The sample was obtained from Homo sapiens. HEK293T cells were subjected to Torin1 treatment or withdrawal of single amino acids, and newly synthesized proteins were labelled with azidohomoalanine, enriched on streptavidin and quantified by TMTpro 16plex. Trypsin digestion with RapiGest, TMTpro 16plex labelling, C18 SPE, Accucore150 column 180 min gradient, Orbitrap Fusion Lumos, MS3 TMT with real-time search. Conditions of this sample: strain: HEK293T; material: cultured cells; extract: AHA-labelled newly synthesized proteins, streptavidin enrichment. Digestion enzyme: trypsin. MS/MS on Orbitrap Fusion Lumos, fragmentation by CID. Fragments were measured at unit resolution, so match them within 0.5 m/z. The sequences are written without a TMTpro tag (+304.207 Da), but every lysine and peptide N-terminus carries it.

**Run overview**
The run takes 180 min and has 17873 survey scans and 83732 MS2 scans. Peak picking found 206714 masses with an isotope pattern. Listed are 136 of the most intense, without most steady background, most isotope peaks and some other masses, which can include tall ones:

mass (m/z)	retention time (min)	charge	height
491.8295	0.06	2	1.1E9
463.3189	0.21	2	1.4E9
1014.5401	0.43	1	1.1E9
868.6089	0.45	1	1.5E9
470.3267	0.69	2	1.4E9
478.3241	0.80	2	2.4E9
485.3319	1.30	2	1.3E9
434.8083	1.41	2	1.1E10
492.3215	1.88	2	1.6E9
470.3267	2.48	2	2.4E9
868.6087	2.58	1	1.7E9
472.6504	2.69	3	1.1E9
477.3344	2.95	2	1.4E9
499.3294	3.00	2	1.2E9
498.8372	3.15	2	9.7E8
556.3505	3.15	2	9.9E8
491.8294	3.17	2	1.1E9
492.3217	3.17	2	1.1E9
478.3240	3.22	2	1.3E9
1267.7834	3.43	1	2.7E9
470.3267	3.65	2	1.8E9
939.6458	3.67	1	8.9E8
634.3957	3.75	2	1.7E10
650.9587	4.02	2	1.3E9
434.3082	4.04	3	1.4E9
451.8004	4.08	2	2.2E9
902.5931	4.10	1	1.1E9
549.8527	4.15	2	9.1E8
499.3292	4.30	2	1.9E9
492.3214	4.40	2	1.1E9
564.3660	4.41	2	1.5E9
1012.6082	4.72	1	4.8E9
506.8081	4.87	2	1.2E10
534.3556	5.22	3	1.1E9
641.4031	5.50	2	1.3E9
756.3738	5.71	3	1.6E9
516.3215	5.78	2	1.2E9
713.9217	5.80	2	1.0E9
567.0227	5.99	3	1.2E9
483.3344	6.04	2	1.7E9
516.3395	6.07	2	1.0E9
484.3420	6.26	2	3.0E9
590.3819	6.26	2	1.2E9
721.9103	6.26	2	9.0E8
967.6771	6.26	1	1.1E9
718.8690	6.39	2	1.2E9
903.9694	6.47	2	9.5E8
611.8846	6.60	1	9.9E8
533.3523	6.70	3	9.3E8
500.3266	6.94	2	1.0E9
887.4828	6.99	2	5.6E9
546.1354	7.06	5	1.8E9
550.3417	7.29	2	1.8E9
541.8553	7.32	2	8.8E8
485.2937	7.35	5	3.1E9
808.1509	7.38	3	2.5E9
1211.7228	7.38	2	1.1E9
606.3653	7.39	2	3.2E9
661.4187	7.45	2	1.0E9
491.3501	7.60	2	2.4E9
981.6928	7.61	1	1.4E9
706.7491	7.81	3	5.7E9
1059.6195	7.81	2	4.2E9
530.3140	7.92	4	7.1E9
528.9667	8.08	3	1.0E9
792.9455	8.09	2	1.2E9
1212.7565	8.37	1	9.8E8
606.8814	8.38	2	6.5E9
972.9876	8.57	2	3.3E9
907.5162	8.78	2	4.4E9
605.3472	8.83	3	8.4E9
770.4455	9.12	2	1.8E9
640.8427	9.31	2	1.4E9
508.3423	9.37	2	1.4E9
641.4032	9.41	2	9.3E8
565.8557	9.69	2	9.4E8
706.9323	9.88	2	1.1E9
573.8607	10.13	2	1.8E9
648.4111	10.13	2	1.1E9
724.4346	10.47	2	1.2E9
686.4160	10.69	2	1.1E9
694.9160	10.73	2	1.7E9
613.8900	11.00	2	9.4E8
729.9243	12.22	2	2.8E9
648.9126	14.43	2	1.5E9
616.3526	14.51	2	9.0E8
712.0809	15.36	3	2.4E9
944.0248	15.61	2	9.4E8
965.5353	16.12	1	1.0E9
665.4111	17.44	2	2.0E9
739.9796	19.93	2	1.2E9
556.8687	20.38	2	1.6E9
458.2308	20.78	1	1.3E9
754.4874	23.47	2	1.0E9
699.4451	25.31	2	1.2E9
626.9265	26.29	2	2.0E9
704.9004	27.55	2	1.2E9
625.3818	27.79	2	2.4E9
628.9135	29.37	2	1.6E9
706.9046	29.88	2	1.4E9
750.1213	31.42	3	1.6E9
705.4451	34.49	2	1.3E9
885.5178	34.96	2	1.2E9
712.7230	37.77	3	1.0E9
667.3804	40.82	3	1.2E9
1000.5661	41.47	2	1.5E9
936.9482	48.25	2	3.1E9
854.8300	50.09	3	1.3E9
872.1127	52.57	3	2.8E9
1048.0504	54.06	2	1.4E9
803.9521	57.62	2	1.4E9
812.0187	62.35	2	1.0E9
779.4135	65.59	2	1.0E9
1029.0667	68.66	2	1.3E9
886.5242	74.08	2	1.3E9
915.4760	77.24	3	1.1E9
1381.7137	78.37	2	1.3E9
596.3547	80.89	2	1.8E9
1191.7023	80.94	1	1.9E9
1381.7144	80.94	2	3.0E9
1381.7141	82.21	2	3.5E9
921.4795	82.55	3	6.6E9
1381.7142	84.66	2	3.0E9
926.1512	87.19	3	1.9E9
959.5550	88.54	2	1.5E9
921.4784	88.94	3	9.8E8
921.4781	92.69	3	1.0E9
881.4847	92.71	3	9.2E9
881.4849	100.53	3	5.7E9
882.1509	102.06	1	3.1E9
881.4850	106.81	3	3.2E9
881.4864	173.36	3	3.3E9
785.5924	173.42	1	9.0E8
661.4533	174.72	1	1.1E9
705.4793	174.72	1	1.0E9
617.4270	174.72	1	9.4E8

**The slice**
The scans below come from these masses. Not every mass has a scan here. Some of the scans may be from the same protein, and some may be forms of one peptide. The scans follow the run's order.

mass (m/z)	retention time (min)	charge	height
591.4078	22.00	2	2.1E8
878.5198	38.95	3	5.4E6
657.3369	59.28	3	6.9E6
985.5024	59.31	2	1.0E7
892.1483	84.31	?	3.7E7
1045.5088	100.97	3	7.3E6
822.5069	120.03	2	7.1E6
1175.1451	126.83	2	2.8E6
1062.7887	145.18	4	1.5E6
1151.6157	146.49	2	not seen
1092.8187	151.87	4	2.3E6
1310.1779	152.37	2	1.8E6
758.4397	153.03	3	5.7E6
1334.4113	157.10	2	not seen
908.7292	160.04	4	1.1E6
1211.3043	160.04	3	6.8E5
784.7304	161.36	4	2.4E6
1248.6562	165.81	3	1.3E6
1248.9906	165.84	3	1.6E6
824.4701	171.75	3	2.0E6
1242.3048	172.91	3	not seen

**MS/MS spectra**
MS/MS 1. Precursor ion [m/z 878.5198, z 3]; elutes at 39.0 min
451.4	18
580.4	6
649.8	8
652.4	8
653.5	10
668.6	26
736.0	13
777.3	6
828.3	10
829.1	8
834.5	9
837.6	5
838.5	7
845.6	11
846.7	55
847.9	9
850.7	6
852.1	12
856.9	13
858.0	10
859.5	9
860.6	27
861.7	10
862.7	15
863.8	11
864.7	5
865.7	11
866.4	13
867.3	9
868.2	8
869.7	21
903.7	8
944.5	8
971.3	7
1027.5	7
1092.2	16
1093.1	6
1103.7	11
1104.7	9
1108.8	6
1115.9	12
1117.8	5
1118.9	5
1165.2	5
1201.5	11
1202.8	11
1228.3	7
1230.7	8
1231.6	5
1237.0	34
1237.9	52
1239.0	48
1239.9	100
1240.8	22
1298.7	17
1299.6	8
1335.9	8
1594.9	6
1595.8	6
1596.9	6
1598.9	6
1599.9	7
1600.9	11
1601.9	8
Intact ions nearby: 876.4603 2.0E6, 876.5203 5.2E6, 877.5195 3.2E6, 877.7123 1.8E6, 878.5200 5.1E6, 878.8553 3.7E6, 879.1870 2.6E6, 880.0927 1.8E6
Peak assignments: no ion series assigned
Suggested sequence: no confident match

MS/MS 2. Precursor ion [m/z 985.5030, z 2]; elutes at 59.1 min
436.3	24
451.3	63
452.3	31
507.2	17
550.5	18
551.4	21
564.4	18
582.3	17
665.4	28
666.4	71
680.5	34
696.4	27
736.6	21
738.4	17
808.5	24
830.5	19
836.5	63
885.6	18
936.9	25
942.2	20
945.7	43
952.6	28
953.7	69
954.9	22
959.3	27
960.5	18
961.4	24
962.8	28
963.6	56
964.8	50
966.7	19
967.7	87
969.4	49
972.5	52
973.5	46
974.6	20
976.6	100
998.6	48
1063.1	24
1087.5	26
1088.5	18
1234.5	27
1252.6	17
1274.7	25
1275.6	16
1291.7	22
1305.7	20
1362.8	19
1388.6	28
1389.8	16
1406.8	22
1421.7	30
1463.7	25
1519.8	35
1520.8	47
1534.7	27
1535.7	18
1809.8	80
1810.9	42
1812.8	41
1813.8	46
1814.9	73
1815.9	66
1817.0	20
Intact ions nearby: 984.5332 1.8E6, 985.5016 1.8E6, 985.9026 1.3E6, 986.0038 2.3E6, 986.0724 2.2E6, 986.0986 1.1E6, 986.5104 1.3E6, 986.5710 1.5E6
Peak assignments:
- y1+, 451.3
- y2+, 582.3
- y3+, 696.4
- y5+, 972.5
- y6+, 1087.5
- y7+, 1234.5
- y8+, 1305.7
- y9+, 1406.8
- y10+, 1463.7
- y11+, 1534.7
- b1+, 436.3
- b2+, 507.2
- b3+, 564.4
- b4+, 665.4
- b5+, 736.6
- b7+, 998.6
- b9+, 1274.7
- b10+, 1388.6
- b11+, 1519.8
- y4-NH3+, 808.5
- p-H2O++, 976.6
- y6+ 13C, 1088.5
- b9+ 13C, 1275.6
- b10+ 13C, 1389.8
- y11+ 13C, 1535.7
Suggested sequence: MAGTAFDFENMK
Assignment confidence: 0.99
Source protein: Rab GDP dissociation inhibitor alpha (GDI1, P31150)

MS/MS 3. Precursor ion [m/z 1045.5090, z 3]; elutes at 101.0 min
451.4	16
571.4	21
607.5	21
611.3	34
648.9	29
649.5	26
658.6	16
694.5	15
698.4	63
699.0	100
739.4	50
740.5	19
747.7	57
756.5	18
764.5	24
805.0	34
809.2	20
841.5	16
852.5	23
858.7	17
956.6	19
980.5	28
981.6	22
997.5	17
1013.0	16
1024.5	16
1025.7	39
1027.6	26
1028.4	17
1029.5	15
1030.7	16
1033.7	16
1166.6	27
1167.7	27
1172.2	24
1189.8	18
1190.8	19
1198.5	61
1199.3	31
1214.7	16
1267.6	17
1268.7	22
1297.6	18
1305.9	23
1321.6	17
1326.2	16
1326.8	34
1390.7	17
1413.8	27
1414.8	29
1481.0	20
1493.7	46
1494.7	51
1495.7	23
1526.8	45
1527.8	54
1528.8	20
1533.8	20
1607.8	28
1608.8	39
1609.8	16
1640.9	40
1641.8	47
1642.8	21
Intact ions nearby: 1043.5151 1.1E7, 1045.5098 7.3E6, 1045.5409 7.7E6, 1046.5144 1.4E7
Peak assignments:
- y4+, 611.3
- y5+, 739.4
- y6+, 852.5
- y7+, 980.5
- y9+, 1166.6
- y10+, 1267.6
- y11++, 699.0
- y12+, 1493.7
- y12++, 747.7
- y13+, 1607.8
- y17++, 1025.7
- b4+, 694.5
- b5+, 841.5
- b6+, 956.6
- b8+, 1214.7
- b10+, 1414.8
- b11+, 1527.8
- b11++, 764.5
- b12+, 1641.8
- b19++, 1198.5
- b23++, 1481.0
- b19-H2O++, 1189.8
- y5+ 13C, 740.5
- y7+ 13C, 981.6
- y12+ 13C, 1494.7
- b11+ 13C, 1528.8
- b12+ 13C, 1642.8
Suggested sequence: GAFNFDQ[Deamidated]ETVINPETGEQIQSWYR
Assignment confidence: 0.50
Runners-up: GAFNFDQETVINPETGEQIQSWYR as its M+1 isotope - 0.25; GAFNFDQETVINPETGEQ[Deamidated]IQSWYR - 0.10; GAFNFDQETVIN[Deamidated]PETGEQIQSWYR - 0.05
Source protein: Dipeptidyl peptidase 3 (DPP3, Q9NY33)

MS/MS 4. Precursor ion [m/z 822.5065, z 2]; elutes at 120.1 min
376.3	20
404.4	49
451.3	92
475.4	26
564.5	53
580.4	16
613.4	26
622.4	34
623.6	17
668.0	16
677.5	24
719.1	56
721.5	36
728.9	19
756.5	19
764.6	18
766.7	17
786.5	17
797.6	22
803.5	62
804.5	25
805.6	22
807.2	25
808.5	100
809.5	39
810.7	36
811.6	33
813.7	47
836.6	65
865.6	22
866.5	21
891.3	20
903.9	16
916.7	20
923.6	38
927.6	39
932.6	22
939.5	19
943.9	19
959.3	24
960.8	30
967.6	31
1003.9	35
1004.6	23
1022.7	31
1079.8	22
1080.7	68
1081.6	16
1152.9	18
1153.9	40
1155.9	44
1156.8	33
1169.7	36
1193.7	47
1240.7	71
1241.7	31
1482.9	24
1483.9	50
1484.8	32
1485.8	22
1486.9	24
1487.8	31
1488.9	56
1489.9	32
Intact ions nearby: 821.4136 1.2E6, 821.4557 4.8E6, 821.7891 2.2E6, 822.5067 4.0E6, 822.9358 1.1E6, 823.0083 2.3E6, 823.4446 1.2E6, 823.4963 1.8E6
Peak assignments:
- y1+, 451.3
- y2+, 564.5
- y3+, 677.5
- y4+, 808.5
- y5+, 923.6
- y6+, 1022.7
- y7+, 1169.7
- y8+, 1240.7
- b1+, 404.4
- b2+, 475.4
- b3+, 622.4
- b4+, 721.5
- b5+, 836.6
- b6+, 967.6
- b7+, 1080.7
- b8+, 1193.7
- y6-H2O+, 1004.6
- a1+, 376.3
- p-H2O++, 813.7
- b3+ 13C, 623.6
- y4+ 13C, 809.5
- b7+ 13C, 1081.6
- y8+ 13C, 1241.7
Suggested sequence: VAFVDMLLK
Assignment confidence: 0.99
Source protein: Condensin-2 complex subunit G2 (NCAPG2, Q86XI2)

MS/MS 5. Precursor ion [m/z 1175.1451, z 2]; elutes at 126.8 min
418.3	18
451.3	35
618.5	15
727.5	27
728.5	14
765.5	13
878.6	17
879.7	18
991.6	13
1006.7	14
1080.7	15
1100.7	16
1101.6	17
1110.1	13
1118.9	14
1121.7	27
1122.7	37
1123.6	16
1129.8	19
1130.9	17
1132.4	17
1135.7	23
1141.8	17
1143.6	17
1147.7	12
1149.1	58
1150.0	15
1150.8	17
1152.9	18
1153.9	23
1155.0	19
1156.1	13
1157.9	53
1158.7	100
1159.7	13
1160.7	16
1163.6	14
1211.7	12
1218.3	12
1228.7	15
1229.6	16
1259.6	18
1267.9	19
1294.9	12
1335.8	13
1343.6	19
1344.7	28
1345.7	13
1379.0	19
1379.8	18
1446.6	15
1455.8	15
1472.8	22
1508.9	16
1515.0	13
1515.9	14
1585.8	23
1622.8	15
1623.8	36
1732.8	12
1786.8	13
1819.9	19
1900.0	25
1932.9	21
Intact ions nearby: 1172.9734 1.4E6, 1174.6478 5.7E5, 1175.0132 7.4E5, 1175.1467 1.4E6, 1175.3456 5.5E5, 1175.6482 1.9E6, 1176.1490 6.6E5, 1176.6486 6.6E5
Peak assignments:
- y1+, 451.3
- y3+, 727.5
- y6+, 1100.7
- y7+, 1228.7
- y8+, 1343.6
- b1+, 418.3
- b3+, 618.5
- b4+, 765.5
- b5+, 878.6
- b6+, 1006.7
- b7+, 1121.7
- b11+, 1622.8
- y7-NH3+, 1211.7
- y3+ 13C, 728.5
Suggested sequence: ILSFIQDQEEDYLK
Assignment confidence: 0.99
Source protein: Condensin-2 complex subunit G2 (NCAPG2, Q86XI2)

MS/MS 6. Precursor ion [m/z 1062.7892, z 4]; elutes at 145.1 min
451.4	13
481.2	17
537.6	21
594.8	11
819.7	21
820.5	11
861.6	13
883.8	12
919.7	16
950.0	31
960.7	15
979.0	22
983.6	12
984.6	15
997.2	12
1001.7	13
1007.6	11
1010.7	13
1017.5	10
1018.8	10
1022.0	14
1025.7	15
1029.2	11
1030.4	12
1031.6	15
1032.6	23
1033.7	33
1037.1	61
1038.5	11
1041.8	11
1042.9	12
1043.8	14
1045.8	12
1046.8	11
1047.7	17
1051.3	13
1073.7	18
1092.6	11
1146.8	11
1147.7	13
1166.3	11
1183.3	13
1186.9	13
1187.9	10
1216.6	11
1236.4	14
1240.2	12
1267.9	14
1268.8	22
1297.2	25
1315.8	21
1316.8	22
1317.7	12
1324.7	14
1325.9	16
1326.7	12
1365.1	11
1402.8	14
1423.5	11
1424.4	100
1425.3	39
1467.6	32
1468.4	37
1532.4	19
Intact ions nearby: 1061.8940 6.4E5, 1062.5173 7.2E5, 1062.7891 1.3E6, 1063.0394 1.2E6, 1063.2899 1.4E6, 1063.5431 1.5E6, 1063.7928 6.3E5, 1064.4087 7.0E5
Peak assignments:
- y1+, 451.4
- y12++, 819.7
- y15++, 983.6
- y18++, 1146.8
- y24++, 1467.6
- b6+, 960.7
- b8+, 1186.9
- b9+, 1315.8
- b10+, 1402.8
- b17++, 1092.6
- y5+ or b5+, 861.6
- y21++ or b22-H2O++, 1325.9
- b8+ 13C, 1187.9
Suggested sequence: NLLTDVLLESPVDGWQVVEAQGEDNMETEHGSK
Assignment confidence: 0.90
Source protein: Condensin-2 complex subunit G2 (NCAPG2, Q86XI2)

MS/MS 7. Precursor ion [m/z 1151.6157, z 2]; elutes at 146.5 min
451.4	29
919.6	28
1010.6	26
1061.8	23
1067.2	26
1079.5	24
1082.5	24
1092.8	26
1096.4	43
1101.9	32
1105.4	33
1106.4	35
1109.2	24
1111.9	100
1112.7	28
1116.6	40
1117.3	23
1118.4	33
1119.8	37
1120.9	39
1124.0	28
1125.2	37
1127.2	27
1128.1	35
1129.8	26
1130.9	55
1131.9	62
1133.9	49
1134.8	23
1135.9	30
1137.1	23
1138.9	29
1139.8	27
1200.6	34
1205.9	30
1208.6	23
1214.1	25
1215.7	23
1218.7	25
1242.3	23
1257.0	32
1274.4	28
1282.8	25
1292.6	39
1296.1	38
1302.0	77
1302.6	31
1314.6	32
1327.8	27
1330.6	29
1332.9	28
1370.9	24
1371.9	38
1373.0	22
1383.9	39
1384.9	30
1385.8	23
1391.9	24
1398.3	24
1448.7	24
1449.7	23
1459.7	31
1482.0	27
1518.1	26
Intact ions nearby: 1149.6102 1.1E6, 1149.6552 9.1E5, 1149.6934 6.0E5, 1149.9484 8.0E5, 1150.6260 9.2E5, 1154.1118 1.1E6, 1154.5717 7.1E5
Peak assignments:
- y7+, 919.6
- y10+, 1330.6
- y11+, 1459.7
- b8+, 1119.8
- b9+, 1282.8
- b10+, 1383.9
- b10+ 13C, 1384.9
Suggested sequence: AGLLALEFYTPEAFNWR
Assignment confidence: 0.90
Source protein: Dipeptidyl peptidase 3 (DPP3, Q9NY33)

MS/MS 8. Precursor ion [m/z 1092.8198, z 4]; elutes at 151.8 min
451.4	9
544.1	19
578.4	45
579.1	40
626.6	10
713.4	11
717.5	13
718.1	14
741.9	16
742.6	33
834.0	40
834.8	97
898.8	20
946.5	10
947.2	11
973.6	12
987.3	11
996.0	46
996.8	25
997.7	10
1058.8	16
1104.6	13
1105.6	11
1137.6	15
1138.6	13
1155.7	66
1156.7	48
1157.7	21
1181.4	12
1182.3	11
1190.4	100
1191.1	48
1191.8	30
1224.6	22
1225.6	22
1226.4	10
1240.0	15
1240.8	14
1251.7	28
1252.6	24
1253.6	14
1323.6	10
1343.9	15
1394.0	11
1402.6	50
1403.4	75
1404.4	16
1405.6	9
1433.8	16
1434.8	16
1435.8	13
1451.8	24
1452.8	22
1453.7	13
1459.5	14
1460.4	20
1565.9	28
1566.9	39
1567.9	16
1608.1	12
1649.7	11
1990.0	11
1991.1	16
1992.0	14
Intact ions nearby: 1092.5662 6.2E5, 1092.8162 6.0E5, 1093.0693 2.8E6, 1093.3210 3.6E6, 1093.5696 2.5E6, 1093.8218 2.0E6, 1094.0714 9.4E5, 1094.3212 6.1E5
Peak assignments:
- y1+, 451.4
- y8+, 1058.8
- y9+, 1155.7
- y9++, 578.4
- y12++, 741.9
- y14++, 834.0
- y15++, 898.8
- y20++, 1190.4
- y21++, 1240.0
- y24++, 1402.6
- y25++, 1459.5
- b7+, 1104.6
- b8+, 1251.7
- b8++, 626.6
- b10+, 1451.8
- b11+, 1565.9
- b15+, 1990.0
- y9-H2O+, 1137.6
- b6-H2O+, 973.6
- b10-H2O+, 1433.8
- b23-H2O++ or b10-NH3+, 1434.8
- b7+ 13C, 1105.6
- y9-H2O+ 13C, 1138.6
- y9+ 13C, 1156.7
- b8+ 13C, 1252.6
- b10+ 13C, 1452.8
- b15+ 13C, 1991.1
Suggested sequence: EIDLESIFSLNPDLVPDEEIEPSPETPPPPASSAK
Assignment confidence: 0.90
Source protein: Kinesin-like protein KIF2A (KIF2A, O00139)

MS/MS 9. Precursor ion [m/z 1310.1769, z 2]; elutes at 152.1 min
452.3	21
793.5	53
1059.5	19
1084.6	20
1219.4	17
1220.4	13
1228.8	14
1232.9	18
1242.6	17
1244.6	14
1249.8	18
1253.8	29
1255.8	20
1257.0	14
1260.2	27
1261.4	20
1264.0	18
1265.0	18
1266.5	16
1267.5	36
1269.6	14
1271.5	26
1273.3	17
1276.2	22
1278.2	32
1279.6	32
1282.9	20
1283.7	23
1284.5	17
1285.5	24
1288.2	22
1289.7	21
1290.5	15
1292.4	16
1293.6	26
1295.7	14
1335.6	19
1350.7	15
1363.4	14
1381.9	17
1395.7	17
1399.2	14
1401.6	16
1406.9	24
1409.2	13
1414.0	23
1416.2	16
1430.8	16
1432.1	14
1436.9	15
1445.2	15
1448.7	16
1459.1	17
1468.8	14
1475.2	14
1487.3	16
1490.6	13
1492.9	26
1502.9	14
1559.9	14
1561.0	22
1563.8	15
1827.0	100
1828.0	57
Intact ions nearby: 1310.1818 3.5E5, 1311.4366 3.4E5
Peak assignments:
- y13+, 1430.8
- y17+, 1827.0
- y20++, 1084.6
- b1+, 452.3
- b4+, 793.5
- y12-H2O+, 1283.7
- y17+ 13C, 1828.0
Suggested sequence: FPEDGPELEEILTQLATADAR
Assignment confidence: 0.60
Source protein: Dipeptidyl peptidase 3 (DPP3, Q9NY33), if the peptide is right

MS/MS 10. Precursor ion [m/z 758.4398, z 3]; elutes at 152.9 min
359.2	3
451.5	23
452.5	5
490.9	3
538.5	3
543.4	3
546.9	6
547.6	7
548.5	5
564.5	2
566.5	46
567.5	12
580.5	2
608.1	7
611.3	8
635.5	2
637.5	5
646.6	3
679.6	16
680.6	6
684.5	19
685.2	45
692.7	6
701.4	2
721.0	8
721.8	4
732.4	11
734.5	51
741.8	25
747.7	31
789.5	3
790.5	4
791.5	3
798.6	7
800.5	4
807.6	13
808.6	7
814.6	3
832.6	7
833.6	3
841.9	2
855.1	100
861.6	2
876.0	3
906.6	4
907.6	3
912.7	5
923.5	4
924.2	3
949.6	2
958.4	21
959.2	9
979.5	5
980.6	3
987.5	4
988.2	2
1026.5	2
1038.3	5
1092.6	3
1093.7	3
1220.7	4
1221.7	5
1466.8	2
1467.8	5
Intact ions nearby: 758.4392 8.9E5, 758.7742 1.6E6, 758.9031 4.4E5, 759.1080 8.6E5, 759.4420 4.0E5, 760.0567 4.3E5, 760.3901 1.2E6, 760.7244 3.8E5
Peak assignments:
- y1+, 451.5
- y2+, 566.5
- y3+, 679.6
- y4+, 807.6
- y5+, 906.6
- y9++, 721.8
- b3+, 646.6
- b5+, 832.6
- b7++, 546.9
- b8+, 1220.7
- b8++, 611.3
- b9++, 684.5
- y4-NH3+, 790.5
- y1+ 13C, 452.5
- y2+ 13C, 567.5
- y3+ 13C, 680.6
- y4+ 13C, 808.6
- b5+ 13C, 833.6
Suggested sequence: ELVGEFLQFVQLDK
Assignment confidence: 0.99
Source protein: Condensin-2 complex subunit G2 (NCAPG2, Q86XI2)

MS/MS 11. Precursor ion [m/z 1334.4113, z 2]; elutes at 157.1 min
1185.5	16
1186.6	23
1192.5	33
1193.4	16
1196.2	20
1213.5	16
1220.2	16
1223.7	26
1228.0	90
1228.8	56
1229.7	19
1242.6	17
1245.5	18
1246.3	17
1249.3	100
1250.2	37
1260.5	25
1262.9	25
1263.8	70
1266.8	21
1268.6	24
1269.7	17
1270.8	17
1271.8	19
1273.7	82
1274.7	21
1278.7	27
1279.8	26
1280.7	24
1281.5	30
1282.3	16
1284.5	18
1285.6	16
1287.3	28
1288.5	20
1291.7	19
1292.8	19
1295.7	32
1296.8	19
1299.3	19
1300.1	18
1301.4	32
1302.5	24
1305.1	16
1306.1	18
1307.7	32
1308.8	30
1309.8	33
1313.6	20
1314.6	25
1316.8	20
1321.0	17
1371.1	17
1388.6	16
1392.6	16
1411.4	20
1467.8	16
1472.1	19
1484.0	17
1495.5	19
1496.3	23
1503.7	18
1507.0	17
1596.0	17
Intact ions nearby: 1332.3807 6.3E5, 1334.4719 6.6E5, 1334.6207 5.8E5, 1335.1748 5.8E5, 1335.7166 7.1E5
Peak assignments: no ion series assigned
Suggested sequence: not identified

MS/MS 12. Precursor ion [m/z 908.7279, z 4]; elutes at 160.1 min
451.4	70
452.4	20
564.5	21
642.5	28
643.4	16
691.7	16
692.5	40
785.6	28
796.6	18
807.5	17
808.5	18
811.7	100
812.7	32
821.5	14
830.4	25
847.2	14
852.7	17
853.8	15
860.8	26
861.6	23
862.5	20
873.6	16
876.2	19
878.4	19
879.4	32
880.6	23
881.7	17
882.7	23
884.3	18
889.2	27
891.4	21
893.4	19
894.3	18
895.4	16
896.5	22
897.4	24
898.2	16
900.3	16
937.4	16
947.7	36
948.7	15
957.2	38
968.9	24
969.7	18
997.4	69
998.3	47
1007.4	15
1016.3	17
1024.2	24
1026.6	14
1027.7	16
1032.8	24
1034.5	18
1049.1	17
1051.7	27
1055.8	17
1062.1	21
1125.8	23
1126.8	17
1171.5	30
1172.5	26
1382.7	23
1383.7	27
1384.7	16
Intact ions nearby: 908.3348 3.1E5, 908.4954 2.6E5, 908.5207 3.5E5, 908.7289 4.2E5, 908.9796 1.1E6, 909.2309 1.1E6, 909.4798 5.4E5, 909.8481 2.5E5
Peak assignments:
- y1+, 451.4
- y2+, 564.5
- y3+, 692.5
- y4+, 807.5
- y12++, 811.7
- y15++, 968.9
- y16++, 1032.8
- y17++, 1125.8
- b5+, 879.4
- b6+, 1026.6
- b9+, 1382.7
- b13-H2O++, 947.7
- b14-H2O++, 997.4
- b5+ 13C, 880.6
Suggested sequence: FNLAEFQEVWQQSVPEGMVTSLDQLK
Assignment confidence: 0.99
Source protein: Sister chromatid cohesion protein DCC1 (DSCC1, Q9BVC3)

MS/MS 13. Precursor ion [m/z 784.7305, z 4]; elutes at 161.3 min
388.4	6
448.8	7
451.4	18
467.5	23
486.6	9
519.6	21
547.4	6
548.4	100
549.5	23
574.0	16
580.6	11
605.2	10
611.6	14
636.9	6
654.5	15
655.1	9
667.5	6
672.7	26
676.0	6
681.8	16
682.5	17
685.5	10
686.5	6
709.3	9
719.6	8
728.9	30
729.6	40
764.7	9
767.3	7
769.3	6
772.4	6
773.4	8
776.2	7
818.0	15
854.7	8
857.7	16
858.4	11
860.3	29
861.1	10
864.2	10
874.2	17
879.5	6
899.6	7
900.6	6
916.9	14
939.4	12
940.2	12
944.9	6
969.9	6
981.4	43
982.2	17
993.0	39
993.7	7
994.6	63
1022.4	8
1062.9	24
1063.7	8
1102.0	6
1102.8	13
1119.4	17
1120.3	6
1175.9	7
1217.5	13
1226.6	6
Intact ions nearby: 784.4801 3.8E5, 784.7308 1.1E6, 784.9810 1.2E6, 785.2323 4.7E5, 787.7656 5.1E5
Peak assignments:
- y1+, 451.4
- y2+, 548.4
- y3+, 685.5
- y5+, 899.6
- y16++, 1102.0
- b5++, 580.6
- b6++, 636.9
- b7++, 672.7
- b8++, 728.9
- b10++, 860.3
- b11++, 916.9
- b12++, 981.4
- b13++, 1062.9
- b14++, 1119.4
- y3-H2O+, 667.5
- y6-H2O+, 994.6
- b16-H2O++, 1217.5
- b3++ or y9-H2O+++, 467.5
- y2+ 13C, 549.5
- y3+ 13C, 686.5
Suggested sequence: PVKPELALVYIEYLLTHPK
Assignment confidence: 0.99
Source protein: Condensin-2 complex subunit G2 (NCAPG2, Q86XI2)

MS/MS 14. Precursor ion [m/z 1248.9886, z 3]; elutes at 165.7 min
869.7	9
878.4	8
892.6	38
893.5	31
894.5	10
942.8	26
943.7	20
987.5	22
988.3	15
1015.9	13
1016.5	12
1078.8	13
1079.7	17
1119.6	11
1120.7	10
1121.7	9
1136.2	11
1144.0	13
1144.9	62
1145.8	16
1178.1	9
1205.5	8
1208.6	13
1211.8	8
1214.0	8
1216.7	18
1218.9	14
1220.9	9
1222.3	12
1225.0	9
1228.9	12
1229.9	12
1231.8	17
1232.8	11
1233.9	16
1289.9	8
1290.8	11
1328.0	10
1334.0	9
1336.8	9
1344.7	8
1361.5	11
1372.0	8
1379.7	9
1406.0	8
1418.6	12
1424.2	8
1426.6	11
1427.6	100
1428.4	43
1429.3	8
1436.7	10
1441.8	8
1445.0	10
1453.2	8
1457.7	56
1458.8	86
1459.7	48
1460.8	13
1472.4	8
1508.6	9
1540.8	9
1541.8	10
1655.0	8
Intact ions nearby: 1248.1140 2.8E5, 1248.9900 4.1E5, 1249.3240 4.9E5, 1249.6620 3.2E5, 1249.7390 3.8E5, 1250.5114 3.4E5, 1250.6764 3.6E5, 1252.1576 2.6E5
Peak assignments:
- y7+, 892.6
- y9+, 1119.6
- y13+, 1457.7
- b10+, 1441.8
- b11+, 1540.8
- b16++, 1015.9
- b11+ 13C, 1541.8
Suggested sequence: FLTPDFTSLDVLTFAGSGIPAGINIPNYDDLR as its M+1 isotope
Assignment confidence: 0.50
Runners-up: FLTPDFTSLDVLTFAGSGIPAGIN[Deamidated]IPNYDDLR - 0.20
Source protein: Dipeptidyl peptidase 3 (DPP3, Q9NY33), if the peptide is right

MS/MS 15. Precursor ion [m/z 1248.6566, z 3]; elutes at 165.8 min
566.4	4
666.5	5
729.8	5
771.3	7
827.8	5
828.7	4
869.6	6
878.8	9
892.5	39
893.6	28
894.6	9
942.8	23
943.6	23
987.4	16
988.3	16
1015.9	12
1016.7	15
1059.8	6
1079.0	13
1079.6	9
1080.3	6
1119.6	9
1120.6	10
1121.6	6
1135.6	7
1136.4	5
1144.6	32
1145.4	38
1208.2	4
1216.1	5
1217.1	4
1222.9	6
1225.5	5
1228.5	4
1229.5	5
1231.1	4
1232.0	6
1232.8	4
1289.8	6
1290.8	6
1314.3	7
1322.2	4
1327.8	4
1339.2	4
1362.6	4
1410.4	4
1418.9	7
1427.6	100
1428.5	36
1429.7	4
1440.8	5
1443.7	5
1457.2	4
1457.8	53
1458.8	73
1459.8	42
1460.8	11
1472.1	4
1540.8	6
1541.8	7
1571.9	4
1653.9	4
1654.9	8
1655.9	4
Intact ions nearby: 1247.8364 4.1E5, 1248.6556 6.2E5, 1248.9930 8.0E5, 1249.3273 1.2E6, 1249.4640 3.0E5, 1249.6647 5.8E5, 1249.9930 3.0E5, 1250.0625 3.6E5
Peak assignments:
- y7+, 892.5
- y9+, 1119.6
- y11+, 1289.8
- y13+, 1457.8
- b3+, 666.5
- b11+, 1540.8
- b12+, 1653.9
- b16++, 1015.9
- b19++, 1144.6
- y13-NH3+, 1440.8
- b18-H2O++, 1079.0
- y7+ 13C, 893.6
- y11+ 13C, 1290.8
- b11+ 13C, 1541.8
Suggested sequence: FLTPDFTSLDVLTFAGSGIPAGINIPNYDDLR
Assignment confidence: 0.90
Source protein: Dipeptidyl peptidase 3 (DPP3, Q9NY33)

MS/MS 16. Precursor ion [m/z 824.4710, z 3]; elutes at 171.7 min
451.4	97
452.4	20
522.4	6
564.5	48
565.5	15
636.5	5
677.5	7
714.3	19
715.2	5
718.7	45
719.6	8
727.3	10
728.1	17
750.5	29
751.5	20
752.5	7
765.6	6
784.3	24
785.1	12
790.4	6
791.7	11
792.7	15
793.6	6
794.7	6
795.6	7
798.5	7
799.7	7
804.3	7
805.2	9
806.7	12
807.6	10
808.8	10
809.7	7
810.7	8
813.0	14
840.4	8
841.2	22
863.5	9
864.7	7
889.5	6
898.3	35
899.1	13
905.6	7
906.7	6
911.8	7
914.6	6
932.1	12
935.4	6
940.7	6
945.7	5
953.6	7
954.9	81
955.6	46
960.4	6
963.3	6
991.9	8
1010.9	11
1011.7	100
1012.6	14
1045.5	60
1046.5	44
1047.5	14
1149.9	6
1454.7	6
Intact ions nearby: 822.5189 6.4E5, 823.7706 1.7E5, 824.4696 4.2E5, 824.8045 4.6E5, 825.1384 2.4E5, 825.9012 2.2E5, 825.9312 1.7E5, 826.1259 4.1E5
Peak assignments:
- y1+, 451.4
- y2+, 564.5
- y3+, 677.5
- y4+, 792.7
- y5+, 905.6
- y10++, 714.3
- b4+, 914.6
- b5+, 1045.5
- b9++, 727.3
- b10++, 784.3
- b12++, 898.3
- b13++, 954.9
- b14++, 1010.9
- b2-H2O+, 636.5
- b9-H2O++, 718.7
- b13-H2O++, 945.7
- y1+ 13C, 452.4
- y2+ 13C, 565.5
- y4+ 13C, 793.6
- b5+ 13C, 1046.5
Suggested sequence: YWEMMPPTILIDLLK
Assignment confidence: 0.99
Source protein: Condensin-2 complex subunit G2 (NCAPG2, Q86XI2)

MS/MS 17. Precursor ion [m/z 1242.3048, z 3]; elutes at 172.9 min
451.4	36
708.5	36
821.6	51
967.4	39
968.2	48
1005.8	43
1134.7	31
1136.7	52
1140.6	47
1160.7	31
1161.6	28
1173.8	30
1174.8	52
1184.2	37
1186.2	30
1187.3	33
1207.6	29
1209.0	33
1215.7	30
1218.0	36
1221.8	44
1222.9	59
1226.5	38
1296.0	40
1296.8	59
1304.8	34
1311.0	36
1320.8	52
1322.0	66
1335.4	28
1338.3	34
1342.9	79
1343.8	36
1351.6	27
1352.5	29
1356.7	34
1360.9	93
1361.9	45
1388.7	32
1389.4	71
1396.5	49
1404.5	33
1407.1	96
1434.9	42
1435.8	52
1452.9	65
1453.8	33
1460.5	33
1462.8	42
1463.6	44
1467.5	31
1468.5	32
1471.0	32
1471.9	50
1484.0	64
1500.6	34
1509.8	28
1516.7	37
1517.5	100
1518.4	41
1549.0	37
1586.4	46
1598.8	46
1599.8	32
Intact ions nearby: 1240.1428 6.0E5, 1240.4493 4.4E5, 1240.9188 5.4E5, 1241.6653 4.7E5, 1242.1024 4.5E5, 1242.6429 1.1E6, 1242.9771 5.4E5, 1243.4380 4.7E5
Peak assignments:
- y1+, 451.4
- y3+, 708.5
- y4+, 821.6
- y6+, 1005.8
- y7+, 1134.7
- b8+, 1221.8
- b9+, 1320.8
- b10+, 1435.8
- b11+, 1598.8
- b20++, 1296.0
- b21++, 1360.9
- b22++, 1396.5
- b23++, 1452.9
- b21-H2O++, 1351.6
- b11+ 13C, 1599.8
Suggested sequence: ALLEMTEEVDYDVDSYATQLEAILEQK
Assignment confidence: 0.90
Source protein: Kinesin-like protein KIF2A (KIF2A, O00139)

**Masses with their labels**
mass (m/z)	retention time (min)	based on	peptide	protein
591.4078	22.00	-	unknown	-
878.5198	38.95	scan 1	unknown	-
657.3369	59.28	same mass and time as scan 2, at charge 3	MAGTAFDFENMK	GDI1
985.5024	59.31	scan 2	MAGTAFDFENMK	GDI1
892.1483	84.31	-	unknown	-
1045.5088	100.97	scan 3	GAFNFDQ[Deamidated]ETVINPETGEQIQSWYR (modification uncertain)	DPP3
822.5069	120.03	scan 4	VAFVDMLLK	NCAPG2
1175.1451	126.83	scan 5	ILSFIQDQEEDYLK	NCAPG2
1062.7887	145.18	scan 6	NLLTDVLLESPVDGWQVVEAQGEDNMETEHGSK	NCAPG2
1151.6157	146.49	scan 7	AGLLALEFYTPEAFNWR	DPP3
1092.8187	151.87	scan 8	EIDLESIFSLNPDLVPDEEIEPSPETPPPPASSAK	KIF2A
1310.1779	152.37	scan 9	FPEDGPELEEILTQLATADAR (uncertain)	DPP3, if the peptide is right
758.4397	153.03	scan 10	ELVGEFLQFVQLDK	NCAPG2
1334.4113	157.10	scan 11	unknown	-
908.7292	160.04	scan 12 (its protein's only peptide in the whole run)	FNLAEFQEVWQQSVPEGMVTSLDQLK	DSCC1 (rests on one peptide)
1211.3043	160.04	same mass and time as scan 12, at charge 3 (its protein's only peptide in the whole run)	FNLAEFQEVWQQSVPEGMVTSLDQLK	DSCC1 (rests on one peptide)
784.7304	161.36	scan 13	PVKPELALVYIEYLLTHPK	NCAPG2
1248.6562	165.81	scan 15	FLTPDFTSLDVLTFAGSGIPAGINIPNYDDLR	DPP3
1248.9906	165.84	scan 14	FLTPDFTSLDVLTFAGSGIPAGINIPNYDDLR as its M+1 isotope (uncertain)	DPP3, if the peptide is right
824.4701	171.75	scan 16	YWEMMPPTILIDLLK	NCAPG2
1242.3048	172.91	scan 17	ALLEMTEEVDYDVDSYATQLEAILEQK	KIF2A

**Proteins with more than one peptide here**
- Scans 3, 7 and 15: 3 peptides of Dipeptidyl peptidase 3 (DPP3, Q9NY33). These scans cover residues 368-399, 467-490 and 549-565 of its 737 residues. Scans 9 and 14 may belong here too.
- Scans 4, 5, 6, 10, 13 and 16: 6 peptides of Condensin-2 complex subunit G2 (NCAPG2, Q86XI2). These scans cover residues 14-27, 56-88, 407-421, 477-485, 754-772 and 858-871 of its 1143 residues.
- Scans 8 and 17: 2 peptides of Kinesin-like protein KIF2A (KIF2A, O00139). These scans cover residues 53-87 and 644-670 of its 706 residues.